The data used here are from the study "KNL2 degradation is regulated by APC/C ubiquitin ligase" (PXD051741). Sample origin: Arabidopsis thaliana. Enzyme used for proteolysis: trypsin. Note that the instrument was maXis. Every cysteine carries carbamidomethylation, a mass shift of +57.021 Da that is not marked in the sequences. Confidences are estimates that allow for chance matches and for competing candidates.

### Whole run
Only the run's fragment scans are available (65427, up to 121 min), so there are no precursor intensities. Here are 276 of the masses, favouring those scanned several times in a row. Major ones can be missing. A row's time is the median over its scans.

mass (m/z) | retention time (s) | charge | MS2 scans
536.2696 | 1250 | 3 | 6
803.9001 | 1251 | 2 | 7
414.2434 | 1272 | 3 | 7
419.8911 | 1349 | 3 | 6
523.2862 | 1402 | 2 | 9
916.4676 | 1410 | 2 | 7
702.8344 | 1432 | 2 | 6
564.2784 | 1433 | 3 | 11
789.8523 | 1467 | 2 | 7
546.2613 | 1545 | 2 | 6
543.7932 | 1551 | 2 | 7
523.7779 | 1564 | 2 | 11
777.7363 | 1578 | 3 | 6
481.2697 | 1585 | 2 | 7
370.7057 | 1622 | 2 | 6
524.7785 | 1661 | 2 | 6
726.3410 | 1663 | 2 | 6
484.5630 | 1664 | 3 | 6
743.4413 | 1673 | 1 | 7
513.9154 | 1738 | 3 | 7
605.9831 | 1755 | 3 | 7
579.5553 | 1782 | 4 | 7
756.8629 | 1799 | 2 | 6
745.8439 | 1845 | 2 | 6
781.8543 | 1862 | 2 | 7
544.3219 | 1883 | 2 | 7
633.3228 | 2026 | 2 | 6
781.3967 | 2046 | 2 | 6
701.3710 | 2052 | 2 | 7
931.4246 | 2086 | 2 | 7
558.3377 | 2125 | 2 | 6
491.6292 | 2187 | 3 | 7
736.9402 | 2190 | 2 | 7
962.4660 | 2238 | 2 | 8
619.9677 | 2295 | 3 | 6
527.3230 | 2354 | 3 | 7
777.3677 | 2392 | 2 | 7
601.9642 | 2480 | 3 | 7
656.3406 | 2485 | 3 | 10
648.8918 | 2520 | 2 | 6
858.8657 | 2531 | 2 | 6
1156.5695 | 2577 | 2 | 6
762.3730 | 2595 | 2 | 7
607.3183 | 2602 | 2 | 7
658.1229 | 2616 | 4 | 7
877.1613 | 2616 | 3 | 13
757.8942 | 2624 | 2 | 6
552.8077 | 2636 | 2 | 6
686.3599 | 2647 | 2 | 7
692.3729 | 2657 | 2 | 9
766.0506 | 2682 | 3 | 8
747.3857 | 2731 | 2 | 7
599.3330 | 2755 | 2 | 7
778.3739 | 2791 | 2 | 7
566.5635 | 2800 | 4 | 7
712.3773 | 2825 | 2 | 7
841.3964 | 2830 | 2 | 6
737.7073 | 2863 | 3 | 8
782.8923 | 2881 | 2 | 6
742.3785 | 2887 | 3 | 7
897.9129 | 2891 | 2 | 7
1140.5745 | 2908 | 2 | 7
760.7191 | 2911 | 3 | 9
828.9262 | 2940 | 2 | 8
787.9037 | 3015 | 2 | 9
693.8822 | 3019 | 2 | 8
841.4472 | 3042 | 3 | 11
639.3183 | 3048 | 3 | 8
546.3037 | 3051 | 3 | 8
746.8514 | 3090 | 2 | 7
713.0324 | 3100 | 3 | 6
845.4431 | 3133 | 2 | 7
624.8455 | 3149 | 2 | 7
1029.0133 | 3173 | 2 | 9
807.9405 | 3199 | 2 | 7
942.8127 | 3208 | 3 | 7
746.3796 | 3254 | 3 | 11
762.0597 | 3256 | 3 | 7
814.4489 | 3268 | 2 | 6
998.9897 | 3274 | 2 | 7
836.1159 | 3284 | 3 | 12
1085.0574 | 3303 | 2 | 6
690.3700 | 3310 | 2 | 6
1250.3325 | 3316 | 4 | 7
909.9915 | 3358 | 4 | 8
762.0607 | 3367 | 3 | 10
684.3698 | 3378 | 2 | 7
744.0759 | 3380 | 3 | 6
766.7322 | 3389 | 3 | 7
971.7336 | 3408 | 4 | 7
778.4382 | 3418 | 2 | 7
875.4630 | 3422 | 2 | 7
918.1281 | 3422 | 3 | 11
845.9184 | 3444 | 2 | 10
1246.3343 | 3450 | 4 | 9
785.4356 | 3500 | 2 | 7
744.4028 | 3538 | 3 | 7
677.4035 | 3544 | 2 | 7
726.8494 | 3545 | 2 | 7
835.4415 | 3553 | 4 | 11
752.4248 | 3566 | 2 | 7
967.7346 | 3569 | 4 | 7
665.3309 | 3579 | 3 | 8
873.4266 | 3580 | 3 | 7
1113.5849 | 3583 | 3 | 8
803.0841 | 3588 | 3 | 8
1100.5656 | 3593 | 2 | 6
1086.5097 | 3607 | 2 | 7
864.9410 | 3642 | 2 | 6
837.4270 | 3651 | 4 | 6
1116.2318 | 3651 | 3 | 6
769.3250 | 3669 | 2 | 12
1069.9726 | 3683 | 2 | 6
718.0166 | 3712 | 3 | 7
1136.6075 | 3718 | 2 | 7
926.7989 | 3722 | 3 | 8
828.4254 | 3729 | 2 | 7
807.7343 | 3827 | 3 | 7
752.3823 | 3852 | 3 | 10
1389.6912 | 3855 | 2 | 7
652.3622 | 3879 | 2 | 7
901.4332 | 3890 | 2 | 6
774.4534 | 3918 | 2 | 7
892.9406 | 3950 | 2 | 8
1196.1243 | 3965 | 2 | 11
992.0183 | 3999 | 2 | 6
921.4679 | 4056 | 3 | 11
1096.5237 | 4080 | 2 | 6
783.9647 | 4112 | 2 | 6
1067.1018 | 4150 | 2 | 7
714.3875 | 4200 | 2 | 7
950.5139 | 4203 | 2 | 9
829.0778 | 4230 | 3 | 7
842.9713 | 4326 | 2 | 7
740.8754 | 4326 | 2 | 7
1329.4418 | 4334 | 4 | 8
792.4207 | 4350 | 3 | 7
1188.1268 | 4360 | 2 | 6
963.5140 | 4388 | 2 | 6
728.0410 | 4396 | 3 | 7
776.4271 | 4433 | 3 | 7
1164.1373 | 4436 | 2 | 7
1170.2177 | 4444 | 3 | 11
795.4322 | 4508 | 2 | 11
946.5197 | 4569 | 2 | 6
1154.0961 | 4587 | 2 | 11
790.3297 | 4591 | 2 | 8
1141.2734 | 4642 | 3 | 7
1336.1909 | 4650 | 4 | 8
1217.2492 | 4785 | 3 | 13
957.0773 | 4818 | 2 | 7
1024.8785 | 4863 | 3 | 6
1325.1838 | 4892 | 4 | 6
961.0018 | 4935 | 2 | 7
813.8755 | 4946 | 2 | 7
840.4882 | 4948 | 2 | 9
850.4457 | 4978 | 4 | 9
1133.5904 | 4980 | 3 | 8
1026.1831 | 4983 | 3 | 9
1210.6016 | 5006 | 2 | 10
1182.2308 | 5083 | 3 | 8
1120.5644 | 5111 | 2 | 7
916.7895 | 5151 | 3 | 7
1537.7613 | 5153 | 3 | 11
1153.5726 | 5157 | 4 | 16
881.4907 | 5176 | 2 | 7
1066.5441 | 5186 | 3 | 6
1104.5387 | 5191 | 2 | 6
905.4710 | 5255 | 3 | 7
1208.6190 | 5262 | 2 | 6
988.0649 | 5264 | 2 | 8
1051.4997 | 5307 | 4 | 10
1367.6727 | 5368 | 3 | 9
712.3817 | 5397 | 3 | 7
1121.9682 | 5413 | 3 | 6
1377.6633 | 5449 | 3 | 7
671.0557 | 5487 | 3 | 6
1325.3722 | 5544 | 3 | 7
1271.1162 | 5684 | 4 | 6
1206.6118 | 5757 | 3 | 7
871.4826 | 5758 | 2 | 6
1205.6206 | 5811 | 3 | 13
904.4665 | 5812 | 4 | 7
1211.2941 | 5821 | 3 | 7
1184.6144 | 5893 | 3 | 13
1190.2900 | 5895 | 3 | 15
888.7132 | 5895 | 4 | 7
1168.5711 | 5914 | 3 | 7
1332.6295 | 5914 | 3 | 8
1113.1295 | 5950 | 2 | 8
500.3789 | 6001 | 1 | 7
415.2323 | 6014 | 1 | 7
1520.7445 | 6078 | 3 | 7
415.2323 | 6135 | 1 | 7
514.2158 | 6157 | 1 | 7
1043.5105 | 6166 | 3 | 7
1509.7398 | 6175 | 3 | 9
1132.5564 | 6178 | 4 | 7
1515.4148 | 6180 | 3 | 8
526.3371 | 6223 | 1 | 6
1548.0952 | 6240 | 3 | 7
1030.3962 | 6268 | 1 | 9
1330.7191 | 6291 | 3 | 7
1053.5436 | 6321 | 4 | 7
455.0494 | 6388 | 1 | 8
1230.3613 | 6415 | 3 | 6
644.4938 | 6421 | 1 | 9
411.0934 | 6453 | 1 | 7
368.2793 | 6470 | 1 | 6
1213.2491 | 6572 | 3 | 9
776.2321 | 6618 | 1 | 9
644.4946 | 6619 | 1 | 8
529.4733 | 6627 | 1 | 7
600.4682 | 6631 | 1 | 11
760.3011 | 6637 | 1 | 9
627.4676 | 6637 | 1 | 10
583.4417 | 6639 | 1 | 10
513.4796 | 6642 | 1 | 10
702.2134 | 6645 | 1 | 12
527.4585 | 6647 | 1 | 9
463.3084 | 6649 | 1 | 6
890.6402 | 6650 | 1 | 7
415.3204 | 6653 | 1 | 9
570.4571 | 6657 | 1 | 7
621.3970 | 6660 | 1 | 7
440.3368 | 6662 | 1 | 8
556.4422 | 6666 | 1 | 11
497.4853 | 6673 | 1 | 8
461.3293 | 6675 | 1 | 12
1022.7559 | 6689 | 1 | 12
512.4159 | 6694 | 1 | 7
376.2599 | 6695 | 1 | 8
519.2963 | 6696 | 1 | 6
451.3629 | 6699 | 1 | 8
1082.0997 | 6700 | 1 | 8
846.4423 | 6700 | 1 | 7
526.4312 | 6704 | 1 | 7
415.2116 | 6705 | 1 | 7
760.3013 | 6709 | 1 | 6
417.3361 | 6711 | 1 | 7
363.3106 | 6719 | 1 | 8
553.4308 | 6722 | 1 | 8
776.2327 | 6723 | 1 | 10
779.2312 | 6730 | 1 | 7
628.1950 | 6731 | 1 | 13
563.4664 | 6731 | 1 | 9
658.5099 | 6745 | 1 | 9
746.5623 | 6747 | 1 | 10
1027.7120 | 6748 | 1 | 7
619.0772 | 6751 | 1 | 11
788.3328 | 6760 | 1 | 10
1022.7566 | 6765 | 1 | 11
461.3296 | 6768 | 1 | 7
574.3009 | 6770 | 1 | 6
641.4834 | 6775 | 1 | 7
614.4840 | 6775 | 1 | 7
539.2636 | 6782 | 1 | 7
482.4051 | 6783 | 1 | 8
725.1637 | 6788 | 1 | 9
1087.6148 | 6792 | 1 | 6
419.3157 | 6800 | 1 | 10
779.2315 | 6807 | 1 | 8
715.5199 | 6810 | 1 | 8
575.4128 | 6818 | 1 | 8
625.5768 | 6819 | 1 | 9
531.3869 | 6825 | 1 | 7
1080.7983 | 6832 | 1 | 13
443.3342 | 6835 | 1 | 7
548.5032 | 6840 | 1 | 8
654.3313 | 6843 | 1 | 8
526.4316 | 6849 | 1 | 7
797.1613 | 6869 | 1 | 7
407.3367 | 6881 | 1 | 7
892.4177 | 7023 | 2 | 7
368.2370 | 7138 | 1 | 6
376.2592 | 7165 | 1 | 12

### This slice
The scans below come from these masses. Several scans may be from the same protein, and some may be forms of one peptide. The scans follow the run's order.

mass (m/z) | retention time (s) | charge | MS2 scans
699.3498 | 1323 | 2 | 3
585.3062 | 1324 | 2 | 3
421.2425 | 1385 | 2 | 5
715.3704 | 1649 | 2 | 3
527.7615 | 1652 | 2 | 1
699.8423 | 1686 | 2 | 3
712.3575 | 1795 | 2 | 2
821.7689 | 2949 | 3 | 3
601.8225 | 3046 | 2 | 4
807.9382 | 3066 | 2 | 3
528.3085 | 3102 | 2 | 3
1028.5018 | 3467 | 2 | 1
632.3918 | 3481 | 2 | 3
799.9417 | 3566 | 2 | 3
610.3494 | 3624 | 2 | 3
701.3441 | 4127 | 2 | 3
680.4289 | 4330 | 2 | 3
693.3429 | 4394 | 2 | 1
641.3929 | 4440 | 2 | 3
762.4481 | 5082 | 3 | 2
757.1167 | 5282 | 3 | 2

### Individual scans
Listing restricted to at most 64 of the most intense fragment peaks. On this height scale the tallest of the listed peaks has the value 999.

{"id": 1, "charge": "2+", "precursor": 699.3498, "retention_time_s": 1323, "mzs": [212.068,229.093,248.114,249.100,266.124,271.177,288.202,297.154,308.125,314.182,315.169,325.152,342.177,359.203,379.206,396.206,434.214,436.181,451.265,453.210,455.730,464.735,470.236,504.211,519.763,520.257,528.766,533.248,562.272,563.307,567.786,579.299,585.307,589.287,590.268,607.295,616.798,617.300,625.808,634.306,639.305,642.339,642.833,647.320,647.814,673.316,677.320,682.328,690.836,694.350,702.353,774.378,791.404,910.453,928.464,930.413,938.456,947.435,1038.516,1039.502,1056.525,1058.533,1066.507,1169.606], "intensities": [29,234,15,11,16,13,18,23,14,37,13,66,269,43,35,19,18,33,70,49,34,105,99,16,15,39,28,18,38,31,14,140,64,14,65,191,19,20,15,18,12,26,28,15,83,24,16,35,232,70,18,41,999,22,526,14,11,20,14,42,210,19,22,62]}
Sequence: NNLQHPNEYIR (near certain)
Source protein: Coatomer subunit beta-2 (At4g31490, Q9SV20) (or a close relative)
Peak assignments:
791.40  y6
928.46  y7
342.18  b3
229.09  b2
690.84  prec-NH3^2
1056.53  y8
607.30  b5
579.30  a5
464.74  y7^2
470.24  b4
451.27  y3
694.35  y5
325.15  b3-NH3
590.27  b5-NH3
585.31  y9^2
1169.61  y9
453.21  b4-NH3
1039.50  y8-NH3
774.38  y6-NH3
314.18  a3
379.21  int. LQH
455.73  y7-H2O^2
212.07  b2-NH3
528.77  y8^2
910.45  y7-H2O
947.44  b8
396.21  y6^2
288.20  y2
677.32  y5-NH3
266.12  int. QH
504.21  int. PNEY
519.76  y8-H2O^2
930.41  b8-NH3
589.29  b5-H2O
1038.52  y8-H2O
271.18  y2-NH3

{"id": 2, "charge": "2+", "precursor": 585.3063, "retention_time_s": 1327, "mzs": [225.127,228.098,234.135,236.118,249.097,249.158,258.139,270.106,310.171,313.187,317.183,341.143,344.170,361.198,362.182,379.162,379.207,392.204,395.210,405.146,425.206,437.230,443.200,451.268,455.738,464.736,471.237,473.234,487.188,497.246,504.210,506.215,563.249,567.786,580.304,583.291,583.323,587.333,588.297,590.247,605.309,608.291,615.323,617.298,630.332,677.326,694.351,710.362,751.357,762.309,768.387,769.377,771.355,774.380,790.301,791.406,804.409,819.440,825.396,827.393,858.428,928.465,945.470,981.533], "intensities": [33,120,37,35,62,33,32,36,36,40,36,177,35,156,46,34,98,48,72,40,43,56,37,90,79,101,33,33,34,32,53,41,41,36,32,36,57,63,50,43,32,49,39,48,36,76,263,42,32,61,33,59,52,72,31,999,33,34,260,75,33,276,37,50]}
Compared with scan 1, the neutral mass is about 228.09 Da lighter. Shared peaks include scan 1's y3, y5, y6, y7 and y7^2. Shifted by that mass: that scan's b5 to 379.21 (b3 here).
Sequence: LQHPNEYIR (near certain)
Source protein: Coatomer subunit beta-2 (At4g31490, Q9SV20) (or a close relative)
Peak assignments:
791.41  y6
928.47  y7
694.35  y5
341.14  int. PNE
361.20  b3-H2O
464.74  y7^2
379.21  b3
451.27  y3
455.74  y7-H2O^2
677.33  y5-NH3
774.38  y6-NH3
504.21  int. PNEY
617.30  int. PNEYI
362.18  b3-NH3
225.13  b2-NH3
580.30  y4

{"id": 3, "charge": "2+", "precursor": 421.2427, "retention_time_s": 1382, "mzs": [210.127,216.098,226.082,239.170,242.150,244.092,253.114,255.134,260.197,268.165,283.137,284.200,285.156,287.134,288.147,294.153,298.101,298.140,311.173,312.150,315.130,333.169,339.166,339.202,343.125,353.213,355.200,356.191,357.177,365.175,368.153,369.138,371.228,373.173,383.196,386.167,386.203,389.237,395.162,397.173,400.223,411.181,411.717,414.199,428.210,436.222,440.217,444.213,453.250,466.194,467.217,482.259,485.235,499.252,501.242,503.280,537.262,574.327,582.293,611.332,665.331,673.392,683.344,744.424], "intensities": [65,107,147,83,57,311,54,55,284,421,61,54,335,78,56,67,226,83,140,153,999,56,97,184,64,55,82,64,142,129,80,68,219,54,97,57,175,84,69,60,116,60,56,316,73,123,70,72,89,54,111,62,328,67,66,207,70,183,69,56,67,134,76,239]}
Sequence: PAVANEIK (near certain)
Source protein: Coatomer subunit beta-2 (At4g31490, Q9SV20) (or a close relative)
Peak assignments:
315.13  int. ANE
268.17  b3
285.16  int. VAN
414.20  int. VANE
260.20  y2
744.42  y7
371.23  y3-H2O
503.28  y4
339.20  b4
574.33  y5
357.18  int. NEI
673.39  y6
436.22  b5-NH3
339.17  int. NEI-H2O
453.25  b5
389.24  y3
582.29  b6
356.19  int. AVAN
242.15  int. AVA

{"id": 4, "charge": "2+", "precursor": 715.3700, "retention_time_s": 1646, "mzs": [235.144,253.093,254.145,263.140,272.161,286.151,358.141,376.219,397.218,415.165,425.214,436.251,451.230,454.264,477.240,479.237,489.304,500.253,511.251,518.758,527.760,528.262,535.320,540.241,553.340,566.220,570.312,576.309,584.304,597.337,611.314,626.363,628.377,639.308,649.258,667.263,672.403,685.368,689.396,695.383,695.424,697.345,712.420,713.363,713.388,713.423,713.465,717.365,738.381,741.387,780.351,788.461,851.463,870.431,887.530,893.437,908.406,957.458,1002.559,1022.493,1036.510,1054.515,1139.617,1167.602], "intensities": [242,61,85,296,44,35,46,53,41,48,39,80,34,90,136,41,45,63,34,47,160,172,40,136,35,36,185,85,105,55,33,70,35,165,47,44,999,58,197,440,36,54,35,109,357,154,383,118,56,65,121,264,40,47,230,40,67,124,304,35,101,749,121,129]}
Sequence: YVLPSEDHTIQK (near certain)
Source protein: Coatomer subunit beta-2 (At4g31490, Q9SV20) (or a close relative)
Peak assignments:
1054.52  y9
263.14  b2
235.14  a2
528.26  y9^2 M+1
527.76  y9^2
1167.60  y10
957.46  y8
584.30  y10^2
1036.51  y9-H2O
626.36  y5
741.39  y6
376.22  b3
870.43  y7
518.76  y9-H2O^2
489.30  y4
479.24  y8^2
566.22  int. PSEDH

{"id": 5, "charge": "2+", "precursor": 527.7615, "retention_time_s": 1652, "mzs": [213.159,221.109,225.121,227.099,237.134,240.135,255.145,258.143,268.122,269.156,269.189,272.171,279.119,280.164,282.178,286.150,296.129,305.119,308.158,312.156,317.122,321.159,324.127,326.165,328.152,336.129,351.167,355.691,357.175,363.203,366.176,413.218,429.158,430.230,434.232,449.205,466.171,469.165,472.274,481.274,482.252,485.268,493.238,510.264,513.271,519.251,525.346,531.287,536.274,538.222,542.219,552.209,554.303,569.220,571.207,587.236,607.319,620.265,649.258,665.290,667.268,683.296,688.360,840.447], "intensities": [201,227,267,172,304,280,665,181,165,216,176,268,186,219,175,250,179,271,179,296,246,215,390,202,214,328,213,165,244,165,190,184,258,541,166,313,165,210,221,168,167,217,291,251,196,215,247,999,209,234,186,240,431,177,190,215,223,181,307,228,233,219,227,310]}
Sequence: unknown

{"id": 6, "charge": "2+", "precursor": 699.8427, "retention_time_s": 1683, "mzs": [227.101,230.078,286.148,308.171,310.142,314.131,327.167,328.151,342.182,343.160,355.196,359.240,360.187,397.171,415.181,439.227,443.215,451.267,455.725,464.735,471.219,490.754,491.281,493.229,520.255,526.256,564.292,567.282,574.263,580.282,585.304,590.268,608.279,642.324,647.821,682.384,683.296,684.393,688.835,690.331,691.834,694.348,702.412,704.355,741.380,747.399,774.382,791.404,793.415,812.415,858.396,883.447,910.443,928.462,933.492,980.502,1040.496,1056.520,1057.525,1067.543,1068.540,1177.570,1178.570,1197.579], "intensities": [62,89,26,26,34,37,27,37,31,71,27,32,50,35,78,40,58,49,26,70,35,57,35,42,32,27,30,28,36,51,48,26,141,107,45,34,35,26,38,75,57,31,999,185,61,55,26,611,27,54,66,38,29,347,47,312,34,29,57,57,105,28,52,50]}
Relative to scan 1, the neutral mass is about 0.99 Da heavier. Shared peaks include scan 1's y3, y5, y6, y7, y7^2, y8 and y9^2. Moved by the same mass: that scan's b2 to 230.08, b3 to 343.16, b4 to 471.22, b5 to 608.28.
Sequence: N(deam)NLQHPNEYIR (very likely) / NN(deam)LQHPNEYIR (long shot)
Source protein: Coatomer subunit beta-2 (At4g31490, Q9SV20) (or a close relative)
Peak assignments (top candidate):
791.40  y6
928.46  y7
608.28  b5
642.32  y10^2
230.08  b2
343.16  b3
464.74  y7^2
580.28  a5
451.27  y3
585.30  y9^2
471.22  b4
520.26  y8-NH3^2
694.35  y5
1056.52  y8
910.44  y7-H2O
774.38  y6-NH3
590.27  b5-H2O
455.73  y7-H2O^2

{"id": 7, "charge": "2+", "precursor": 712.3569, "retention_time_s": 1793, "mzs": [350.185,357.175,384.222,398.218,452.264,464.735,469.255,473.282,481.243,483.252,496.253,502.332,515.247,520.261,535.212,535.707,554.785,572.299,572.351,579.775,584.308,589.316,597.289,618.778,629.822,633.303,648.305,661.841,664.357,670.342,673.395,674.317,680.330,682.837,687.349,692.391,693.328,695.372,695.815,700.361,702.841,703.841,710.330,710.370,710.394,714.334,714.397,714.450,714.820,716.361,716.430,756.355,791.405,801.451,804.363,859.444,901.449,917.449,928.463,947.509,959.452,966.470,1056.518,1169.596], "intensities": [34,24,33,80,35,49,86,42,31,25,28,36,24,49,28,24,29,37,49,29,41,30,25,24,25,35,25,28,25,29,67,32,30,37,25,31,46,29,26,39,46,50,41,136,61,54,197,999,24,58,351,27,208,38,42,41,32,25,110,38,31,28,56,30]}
Sequence: (+26)-NNLQHPNEYIR (long shot)
Source protein: Coatomer subunit beta-2 (At4g31490, Q9SV20) (or a close relative), if the peptide is right
Peak assignments:
791.41  y6
928.46  y7
1056.52  y8
703.84  prec-NH3^2
520.26  y8-NH3^2
464.74  y7^2
633.30  b5
350.19  b3-H2O
1169.60  y9
496.25  b4
357.18  b6-NH3^2

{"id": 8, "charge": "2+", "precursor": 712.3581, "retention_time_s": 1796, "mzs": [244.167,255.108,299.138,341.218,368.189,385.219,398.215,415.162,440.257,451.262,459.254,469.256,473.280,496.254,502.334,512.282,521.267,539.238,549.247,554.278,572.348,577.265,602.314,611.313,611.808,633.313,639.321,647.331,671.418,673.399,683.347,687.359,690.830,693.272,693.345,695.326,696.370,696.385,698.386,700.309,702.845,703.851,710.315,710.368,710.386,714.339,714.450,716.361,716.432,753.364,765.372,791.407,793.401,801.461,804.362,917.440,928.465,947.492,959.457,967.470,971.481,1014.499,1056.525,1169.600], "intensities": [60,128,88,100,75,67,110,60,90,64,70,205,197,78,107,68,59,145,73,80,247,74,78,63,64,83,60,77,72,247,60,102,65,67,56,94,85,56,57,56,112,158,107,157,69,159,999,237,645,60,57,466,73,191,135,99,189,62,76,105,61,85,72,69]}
Against scan 1, this peptide measures about 26.02 Da heavier. Shared peaks include scan 1's y3, y6, y7, y8 and y9. Moved by the same mass: that scan's b2 to 255.11, b3 to 368.19, b4 to 496.25, b5 to 633.31.
Sequence: (+26)-NNLQHPNEYIR (very likely)
Source protein: Coatomer subunit beta-2 (At4g31490, Q9SV20) (or a close relative)
Peak assignments:
791.41  y6
928.47  y7
703.85  prec-NH3^2
255.11  b2
633.31  b5
496.25  b4
368.19  b3
1056.53  y8
1169.60  y9
451.26  y3

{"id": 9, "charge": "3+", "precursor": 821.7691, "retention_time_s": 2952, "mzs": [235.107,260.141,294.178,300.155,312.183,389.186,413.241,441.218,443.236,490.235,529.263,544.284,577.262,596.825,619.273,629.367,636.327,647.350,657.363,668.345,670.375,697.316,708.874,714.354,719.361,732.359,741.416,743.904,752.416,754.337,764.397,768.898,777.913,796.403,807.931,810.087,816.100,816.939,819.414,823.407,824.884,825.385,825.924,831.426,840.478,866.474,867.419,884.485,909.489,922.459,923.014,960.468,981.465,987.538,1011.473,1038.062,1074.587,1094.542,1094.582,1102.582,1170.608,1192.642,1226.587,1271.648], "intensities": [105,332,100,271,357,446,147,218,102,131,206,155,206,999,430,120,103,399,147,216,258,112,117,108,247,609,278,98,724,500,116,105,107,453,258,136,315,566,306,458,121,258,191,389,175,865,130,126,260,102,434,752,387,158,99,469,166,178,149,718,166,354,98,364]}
Sequence: MKETEIVEPLTPSVLQNLEHR (near certain)
Source protein: Coatomer subunit beta-2 (At4g31490, Q9SV20) (or a close relative)
Peak assignments:
596.83  y10^2
866.47  y15^2
960.47  b8
752.42  y13^2
1102.58  y19^2
732.36  b6
816.94  y14^2
1038.06  y18^2
796.40  y6
389.19  b3
923.01  y16^2
619.27  b5
647.35  y11^2
831.43  b7
1271.65  b11
312.18  y2
1192.64  y10
260.14  b2
816.10  prec-NH3^3
909.49  y7
807.93  y14-H2O^2
719.36  b13-H2O^2
441.22  y3
668.35  y5
529.26  b9^2
825.92  b15-NH3^2
1170.61  b10
987.54  y17^2
490.24  b4
714.35  b6-H2O
777.91  b14^2
768.90  b14-H2O^2
636.33  b11^2
743.90  y13-NH3^2

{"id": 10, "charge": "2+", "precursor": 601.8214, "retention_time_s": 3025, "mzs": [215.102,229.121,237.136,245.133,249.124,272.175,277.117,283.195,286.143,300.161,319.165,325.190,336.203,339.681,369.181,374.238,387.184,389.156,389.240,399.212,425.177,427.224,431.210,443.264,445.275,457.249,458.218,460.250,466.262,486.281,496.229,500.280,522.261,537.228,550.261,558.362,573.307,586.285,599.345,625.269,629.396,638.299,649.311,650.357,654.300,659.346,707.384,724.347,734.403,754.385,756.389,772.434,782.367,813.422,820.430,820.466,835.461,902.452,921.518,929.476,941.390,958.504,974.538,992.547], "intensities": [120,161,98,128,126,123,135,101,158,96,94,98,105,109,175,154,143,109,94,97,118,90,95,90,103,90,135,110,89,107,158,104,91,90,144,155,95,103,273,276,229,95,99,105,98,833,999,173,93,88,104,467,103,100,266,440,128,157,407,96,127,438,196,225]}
Sequence: MIWLGLQGER (very likely)
Source protein: hypothetical protein (AT9943_LOCUS14487, A0A7G2EV87)
Peak assignments:
659.35  y6
772.43  y7
958.50  y8
245.13  b2
431.21  b3

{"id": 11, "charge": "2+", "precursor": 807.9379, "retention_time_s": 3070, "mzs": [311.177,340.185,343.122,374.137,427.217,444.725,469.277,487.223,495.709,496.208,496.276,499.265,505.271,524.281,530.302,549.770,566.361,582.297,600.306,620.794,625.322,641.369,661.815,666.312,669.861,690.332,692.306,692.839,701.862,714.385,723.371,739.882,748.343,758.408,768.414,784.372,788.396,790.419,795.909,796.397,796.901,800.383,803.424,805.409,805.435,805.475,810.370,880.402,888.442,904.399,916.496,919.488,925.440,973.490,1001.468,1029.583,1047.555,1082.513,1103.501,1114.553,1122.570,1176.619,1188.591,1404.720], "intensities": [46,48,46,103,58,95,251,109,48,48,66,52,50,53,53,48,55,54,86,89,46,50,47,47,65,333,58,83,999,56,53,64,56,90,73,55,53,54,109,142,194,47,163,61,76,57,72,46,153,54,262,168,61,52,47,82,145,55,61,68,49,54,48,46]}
Sequence: VLPEM(ox)ILICQNLR (near certain)
Source protein: Coatomer subunit beta-2 (At4g31490, Q9SV20) (or a close relative)
Peak assignments:
701.86  y11^2
690.33  y5
916.50  y7
803.42  y6
487.22  int. LPEM(ox)
374.14  int. PEM(ox)
758.41  y12^2
600.31  int. PEM(ox)IL
1029.58  y8
669.86  y11-CH4SO^2
1176.62  y9
530.30  y4
340.19  int. LPE

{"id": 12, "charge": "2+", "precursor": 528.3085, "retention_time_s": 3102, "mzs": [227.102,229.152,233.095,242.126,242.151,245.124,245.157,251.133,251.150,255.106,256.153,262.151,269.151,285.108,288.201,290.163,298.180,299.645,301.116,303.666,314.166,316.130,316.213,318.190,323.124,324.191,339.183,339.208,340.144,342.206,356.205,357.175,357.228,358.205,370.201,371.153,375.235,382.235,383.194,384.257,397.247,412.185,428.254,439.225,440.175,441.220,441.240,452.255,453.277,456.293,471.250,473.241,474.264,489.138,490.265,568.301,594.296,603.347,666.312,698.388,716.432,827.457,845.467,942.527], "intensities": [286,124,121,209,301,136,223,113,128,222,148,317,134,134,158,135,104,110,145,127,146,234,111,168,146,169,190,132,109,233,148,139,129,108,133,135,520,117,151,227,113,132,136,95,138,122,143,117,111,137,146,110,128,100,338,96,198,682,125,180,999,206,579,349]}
Sequence: IPELLDLSR (near certain)
Source protein: hypothetical protein (AT9943_LOCUS14487, A0A7G2EV87)
Peak assignments:
716.43  y6
603.35  y5
845.47  y7
375.24  y3
942.53  y8
490.27  y4
262.15  y2
827.46  y7-H2O
245.12  y2-NH3
357.23  y3-H2O
453.28  b4
473.24  y4-NH3
358.21  y3-NH3
568.30  int. PELLD

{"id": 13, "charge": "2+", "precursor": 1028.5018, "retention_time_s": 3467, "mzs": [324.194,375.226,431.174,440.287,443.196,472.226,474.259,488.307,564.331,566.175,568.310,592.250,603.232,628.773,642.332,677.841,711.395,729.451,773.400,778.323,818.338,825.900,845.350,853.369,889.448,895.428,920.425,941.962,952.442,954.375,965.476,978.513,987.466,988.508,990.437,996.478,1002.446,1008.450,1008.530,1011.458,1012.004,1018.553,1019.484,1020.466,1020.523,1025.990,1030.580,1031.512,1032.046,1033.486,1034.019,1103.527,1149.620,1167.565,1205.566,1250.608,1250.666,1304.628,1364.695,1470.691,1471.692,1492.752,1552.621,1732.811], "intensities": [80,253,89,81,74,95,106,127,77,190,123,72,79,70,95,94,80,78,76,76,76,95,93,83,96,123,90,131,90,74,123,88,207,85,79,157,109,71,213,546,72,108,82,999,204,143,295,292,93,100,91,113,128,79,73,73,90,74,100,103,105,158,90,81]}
Sequence: IGSTNLGYFDVDADNVISR (very likely)
Source protein: hypothetical protein (AT9943_LOCUS14487, A0A7G2EV87)
Peak assignments:
568.31  b6-H2O
1103.53  y10
1471.69  y13 M+1
1470.69  y13
889.45  y8
988.51  y9
1019.48  prec-H2O^2
1167.57  b11
1250.61  y11

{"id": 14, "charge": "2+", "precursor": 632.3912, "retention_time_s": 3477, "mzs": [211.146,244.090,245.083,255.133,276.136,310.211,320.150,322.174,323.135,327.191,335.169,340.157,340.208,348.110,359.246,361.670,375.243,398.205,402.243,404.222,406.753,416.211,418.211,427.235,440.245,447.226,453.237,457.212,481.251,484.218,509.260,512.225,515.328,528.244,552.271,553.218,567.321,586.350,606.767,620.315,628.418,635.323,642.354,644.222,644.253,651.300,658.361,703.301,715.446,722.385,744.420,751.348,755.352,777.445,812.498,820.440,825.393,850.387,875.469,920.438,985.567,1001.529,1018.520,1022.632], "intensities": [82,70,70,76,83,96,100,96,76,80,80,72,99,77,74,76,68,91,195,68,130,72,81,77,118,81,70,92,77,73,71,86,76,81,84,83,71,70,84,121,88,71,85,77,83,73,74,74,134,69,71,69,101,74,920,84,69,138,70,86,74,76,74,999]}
Sequence: QLPLPSLLAGVR (near certain)
Source protein: hypothetical protein (AT9943_LOCUS14487, A0A7G2EV87)
Peak assignments:
1022.63  y10
812.50  y8
402.24  y4
715.45  y7
406.75  y8^2
322.17  b3-NH3
628.42  y6
515.33  y5

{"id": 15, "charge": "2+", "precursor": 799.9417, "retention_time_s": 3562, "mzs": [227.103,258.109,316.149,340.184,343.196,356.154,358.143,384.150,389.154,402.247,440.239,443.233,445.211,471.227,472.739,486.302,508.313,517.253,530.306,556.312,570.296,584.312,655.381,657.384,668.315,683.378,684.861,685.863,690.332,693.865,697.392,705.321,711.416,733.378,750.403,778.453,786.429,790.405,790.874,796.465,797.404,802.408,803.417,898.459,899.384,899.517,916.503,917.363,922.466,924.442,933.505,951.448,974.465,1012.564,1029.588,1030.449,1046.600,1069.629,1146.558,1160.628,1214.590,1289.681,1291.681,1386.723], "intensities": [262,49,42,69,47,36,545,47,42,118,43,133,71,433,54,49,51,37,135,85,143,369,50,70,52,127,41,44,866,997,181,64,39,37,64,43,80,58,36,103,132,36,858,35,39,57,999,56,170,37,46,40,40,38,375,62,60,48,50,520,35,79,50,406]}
Relative to scan 11, this peptide measures about 15.99 Da lighter. Shared peaks include scan 11's y4, y5, y6, y7 and y8. Moved by the same mass, divided by the ion's charge: scan 11's y9 to 1160.63, y11^2 to 693.87, y12^2 to 750.40.
Sequence: VLPEMILICQNLR (near certain)
Source protein: Coatomer subunit beta-2 (At4g31490, Q9SV20) (or a close relative)
Peak assignments:
916.50  y7
693.87  y11^2
690.33  y5
803.42  y6
358.14  int. PEM
1160.63  y9
471.23  int. LPEM
1386.72  y11
1029.59  y8
584.31  int. PEMIL
227.10  int. PE
697.39  int. PEMILI
570.30  b5
530.31  y4
683.38  b6
402.25  y3
796.47  b7
1289.68  y10
340.18  int. LPE
750.40  y12^2
655.38  a6
778.45  b7-H2O
684.86  y11-H2O^2
1012.56  y8-NH3

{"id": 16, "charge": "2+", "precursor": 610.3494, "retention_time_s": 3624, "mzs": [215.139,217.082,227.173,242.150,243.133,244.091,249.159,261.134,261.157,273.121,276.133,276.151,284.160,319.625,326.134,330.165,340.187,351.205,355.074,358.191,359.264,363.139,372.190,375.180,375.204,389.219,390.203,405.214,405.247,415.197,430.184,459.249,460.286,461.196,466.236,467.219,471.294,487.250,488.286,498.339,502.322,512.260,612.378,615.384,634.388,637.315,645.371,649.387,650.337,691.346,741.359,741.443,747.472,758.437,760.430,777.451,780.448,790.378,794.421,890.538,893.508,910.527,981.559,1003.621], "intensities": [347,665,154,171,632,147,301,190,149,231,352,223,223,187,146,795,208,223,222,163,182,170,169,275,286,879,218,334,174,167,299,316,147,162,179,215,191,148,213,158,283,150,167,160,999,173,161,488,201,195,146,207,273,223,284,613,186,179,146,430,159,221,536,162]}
Sequence: SELIQFLLEK (near certain)
Source protein: hypothetical protein (AT9943_LOCUS14487, A0A7G2EV87)
Peak assignments:
389.22  int. IQF
330.17  b3
217.08  b2
777.45  y6
649.39  y5
890.54  y7
760.43  y6-NH3
502.32  y4
276.15  y2
1003.62  y8

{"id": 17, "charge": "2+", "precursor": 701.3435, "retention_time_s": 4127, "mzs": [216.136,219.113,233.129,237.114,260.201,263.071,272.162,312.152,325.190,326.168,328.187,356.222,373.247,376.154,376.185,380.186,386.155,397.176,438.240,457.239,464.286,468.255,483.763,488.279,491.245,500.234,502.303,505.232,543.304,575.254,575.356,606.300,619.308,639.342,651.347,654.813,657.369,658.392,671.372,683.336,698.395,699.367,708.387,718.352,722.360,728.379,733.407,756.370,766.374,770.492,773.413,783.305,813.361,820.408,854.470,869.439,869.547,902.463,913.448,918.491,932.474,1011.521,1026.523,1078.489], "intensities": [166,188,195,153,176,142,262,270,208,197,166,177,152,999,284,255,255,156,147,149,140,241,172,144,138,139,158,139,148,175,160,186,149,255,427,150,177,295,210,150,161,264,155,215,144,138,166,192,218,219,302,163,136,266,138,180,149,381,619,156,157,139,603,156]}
Sequence: M(ox)DLLFDEIFSR (very likely)
Source protein: hypothetical protein (AT9943_LOCUS14487, A0A7G2EV87)
Peak assignments:
376.15  b3
913.45  y7
1026.52  y8
651.35  y5
376.19  int. LFD
766.37  y6
619.31  y10-NH3^2
263.07  b2
505.23  int. LFDE

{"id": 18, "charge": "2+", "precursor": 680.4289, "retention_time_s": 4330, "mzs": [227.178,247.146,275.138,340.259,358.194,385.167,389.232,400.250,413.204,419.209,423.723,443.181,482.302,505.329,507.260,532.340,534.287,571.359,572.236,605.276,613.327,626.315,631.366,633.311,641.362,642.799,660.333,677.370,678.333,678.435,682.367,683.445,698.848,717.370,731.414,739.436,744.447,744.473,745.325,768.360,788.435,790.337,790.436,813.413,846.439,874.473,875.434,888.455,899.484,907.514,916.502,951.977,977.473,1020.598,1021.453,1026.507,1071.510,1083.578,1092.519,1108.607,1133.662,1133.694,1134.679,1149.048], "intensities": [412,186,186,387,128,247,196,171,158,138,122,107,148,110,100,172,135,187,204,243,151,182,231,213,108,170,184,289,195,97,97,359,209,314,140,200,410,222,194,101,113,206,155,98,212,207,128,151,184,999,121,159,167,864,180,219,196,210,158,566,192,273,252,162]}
Sequence: LLLLYLELIEK (near certain)
Source protein: Coatomer subunit beta-2 (At4g31490, Q9SV20) (or a close relative)
Peak assignments:
907.51  y7
1020.60  y8
227.18  b2
744.45  y6
340.26  b3
1133.69  y9
631.37  y5

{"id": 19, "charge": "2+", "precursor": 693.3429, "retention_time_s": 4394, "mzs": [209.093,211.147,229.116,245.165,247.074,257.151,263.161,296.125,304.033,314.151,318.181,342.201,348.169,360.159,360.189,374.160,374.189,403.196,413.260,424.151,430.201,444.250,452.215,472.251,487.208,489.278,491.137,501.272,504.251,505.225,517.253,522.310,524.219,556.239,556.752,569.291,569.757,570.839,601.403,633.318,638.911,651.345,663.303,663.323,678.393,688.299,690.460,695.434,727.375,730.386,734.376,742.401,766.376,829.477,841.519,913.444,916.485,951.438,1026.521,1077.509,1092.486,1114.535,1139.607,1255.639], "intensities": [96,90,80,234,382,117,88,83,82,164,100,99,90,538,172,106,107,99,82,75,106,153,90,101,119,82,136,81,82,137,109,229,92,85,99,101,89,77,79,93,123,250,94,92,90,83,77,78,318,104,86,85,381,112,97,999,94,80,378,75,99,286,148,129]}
Against scan 17, the neutral mass is about 16.00 Da lighter. Recurring here: that scan's y5, y6, y7 and y8. Shifted by that mass: scan 17's b2 to 247.07, b3 to 360.16.
Sequence: MDLLFDEIFSR (near certain)
Source protein: hypothetical protein (AT9943_LOCUS14487, A0A7G2EV87)
Peak assignments:
913.44  y7
360.16  b3
247.07  b2
766.38  y6
1026.52  y8
651.35  y5
522.31  y4
1139.61  y9
505.23  int. LFDE
342.20  int. DLL

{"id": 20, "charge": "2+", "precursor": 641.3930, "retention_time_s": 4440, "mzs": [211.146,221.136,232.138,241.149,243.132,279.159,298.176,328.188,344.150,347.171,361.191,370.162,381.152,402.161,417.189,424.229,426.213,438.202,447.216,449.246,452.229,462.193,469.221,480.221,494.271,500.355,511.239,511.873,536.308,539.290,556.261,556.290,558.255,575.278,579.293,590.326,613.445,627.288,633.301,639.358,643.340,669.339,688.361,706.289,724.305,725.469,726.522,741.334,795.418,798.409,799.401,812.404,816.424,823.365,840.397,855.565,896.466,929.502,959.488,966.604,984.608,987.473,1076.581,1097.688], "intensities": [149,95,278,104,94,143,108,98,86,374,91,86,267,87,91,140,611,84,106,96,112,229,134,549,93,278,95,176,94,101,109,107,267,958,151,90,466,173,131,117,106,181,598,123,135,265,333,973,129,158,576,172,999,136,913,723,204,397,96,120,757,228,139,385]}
Sequence: SPLEELLIVLR (near certain)
Source protein: hypothetical protein (AT9943_LOCUS14487, A0A7G2EV87)
Peak assignments:
984.61  y8
855.57  y7
613.45  y5
1097.69  y9
726.52  y6
500.36  y4
669.34  b6
966.60  y8-H2O
556.26  b5
298.18  b3

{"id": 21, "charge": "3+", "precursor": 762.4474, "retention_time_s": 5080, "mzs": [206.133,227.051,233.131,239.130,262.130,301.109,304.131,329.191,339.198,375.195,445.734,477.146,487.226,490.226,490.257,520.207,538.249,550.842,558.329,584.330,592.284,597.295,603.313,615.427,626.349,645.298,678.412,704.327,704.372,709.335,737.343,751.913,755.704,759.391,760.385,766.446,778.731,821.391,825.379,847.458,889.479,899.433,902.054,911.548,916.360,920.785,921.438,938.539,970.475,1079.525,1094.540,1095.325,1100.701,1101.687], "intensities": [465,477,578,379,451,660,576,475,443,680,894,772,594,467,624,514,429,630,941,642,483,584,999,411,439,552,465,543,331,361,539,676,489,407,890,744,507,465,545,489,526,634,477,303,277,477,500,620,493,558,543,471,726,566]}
Sequence: AIM(ox)LLLNGETIPQLFITIIR (toss-up)
Source protein: Coatomer subunit beta-2 (At4g31490, Q9SV20) (or a close relative), if the peptide is right
Peak assignments:
558.33  b5
1100.70  y9
550.84  y9^2
615.43  y5

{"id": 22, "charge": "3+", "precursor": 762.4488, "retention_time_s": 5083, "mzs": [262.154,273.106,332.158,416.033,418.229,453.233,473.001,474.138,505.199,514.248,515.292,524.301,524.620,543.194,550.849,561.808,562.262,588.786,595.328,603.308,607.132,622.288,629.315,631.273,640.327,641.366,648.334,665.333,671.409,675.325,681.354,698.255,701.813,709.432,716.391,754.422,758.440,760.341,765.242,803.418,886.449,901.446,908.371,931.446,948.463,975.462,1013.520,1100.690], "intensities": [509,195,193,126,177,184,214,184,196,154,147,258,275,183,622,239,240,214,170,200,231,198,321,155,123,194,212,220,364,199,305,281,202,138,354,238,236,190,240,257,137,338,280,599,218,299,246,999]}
Sequence: AIM(ox)LLLNGETIPQLFITIIR (toss-up)
Source protein: Coatomer subunit beta-2 (At4g31490, Q9SV20) (or a close relative), if the peptide is right
Peak assignments:
1100.69  y9
550.85  y9^2
671.41  b6
332.16  b3

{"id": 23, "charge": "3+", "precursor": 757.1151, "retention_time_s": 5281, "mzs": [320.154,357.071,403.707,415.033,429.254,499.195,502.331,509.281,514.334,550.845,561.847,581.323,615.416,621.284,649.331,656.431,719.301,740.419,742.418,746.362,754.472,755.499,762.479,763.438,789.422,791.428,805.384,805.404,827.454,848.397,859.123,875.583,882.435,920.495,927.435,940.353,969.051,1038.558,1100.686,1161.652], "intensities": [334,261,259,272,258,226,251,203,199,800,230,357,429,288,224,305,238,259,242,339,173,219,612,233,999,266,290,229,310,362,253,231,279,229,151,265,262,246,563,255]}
Sequence: AIMLLLNGETIPQLFITIIR (very likely)
Source protein: Coatomer subunit beta-2 (At4g31490, Q9SV20) (or a close relative)
Peak assignments:
550.85  y9^2
762.48  y6
1100.69  y9
615.42  y5
429.25  b4
502.33  y4
1038.56  b10-H2O
742.42  y13-NH3^2
875.58  y7

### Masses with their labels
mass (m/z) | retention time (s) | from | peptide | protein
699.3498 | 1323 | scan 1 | NNLQHPNEYIR | At4g31490 (or a close relative)
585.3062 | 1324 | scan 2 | LQHPNEYIR | At4g31490 (or a close relative)
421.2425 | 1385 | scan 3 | PAVANEIK | At4g31490 (or a close relative)
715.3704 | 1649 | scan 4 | YVLPSEDHTIQK | At4g31490 (or a close relative)
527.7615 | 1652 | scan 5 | not assigned | -
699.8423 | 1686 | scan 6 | N(deam)NLQHPNEYIR (site uncertain) | At4g31490 (or a close relative)
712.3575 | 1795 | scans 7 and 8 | (+26)-NNLQHPNEYIR | At4g31490 (or a close relative)
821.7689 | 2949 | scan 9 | MKETEIVEPLTPSVLQNLEHR | At4g31490 (or a close relative)
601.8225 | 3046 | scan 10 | MIWLGLQGER | hypothetical protein (A0A7G2EV87)
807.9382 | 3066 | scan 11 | VLPEM(ox)ILICQNLR | At4g31490 (or a close relative)
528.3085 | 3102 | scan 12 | IPELLDLSR | hypothetical protein (A0A7G2EV87)
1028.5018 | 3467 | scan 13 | IGSTNLGYFDVDADNVISR | hypothetical protein (A0A7G2EV87)
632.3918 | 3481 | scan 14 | QLPLPSLLAGVR | hypothetical protein (A0A7G2EV87)
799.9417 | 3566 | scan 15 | VLPEMILICQNLR | At4g31490 (or a close relative)
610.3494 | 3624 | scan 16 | SELIQFLLEK | hypothetical protein (A0A7G2EV87)
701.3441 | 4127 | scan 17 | M(ox)DLLFDEIFSR | hypothetical protein (A0A7G2EV87)
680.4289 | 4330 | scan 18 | LLLLYLELIEK | At4g31490 (or a close relative)
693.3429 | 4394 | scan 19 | MDLLFDEIFSR | hypothetical protein (A0A7G2EV87)
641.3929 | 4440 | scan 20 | SPLEELLIVLR | hypothetical protein (A0A7G2EV87)
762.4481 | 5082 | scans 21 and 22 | AIM(ox)LLLNGETIPQLFITIIR (uncertain) | At4g31490 (or a close relative), if the peptide is right
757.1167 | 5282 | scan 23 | AIMLLLNGETIPQLFITIIR | At4g31490 (or a close relative)

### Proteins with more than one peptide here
- Scans 1, 2, 3, 4, 6, 8, 9, 11, 15, 18 and 23: 8 peptides of Coatomer subunit beta-2 (At4g31490, Q9SV20). These scans cover residues 16-23, 41-83, 90-113 and 123-143 of its 948 residues. Each could also come from a close relative. Scans 7, 21 and 22 may belong here too.
- Scans 10, 12, 13, 14, 16, 17, 19 and 20: 7 peptides of hypothetical protein (AT9943_LOCUS14487, A0A7G2EV87). These scans cover residues 192-203, 490-508, 560-569, 1022-1032, 1122-1132, 1176-1185 and 1431-1439 of its 2004 residues.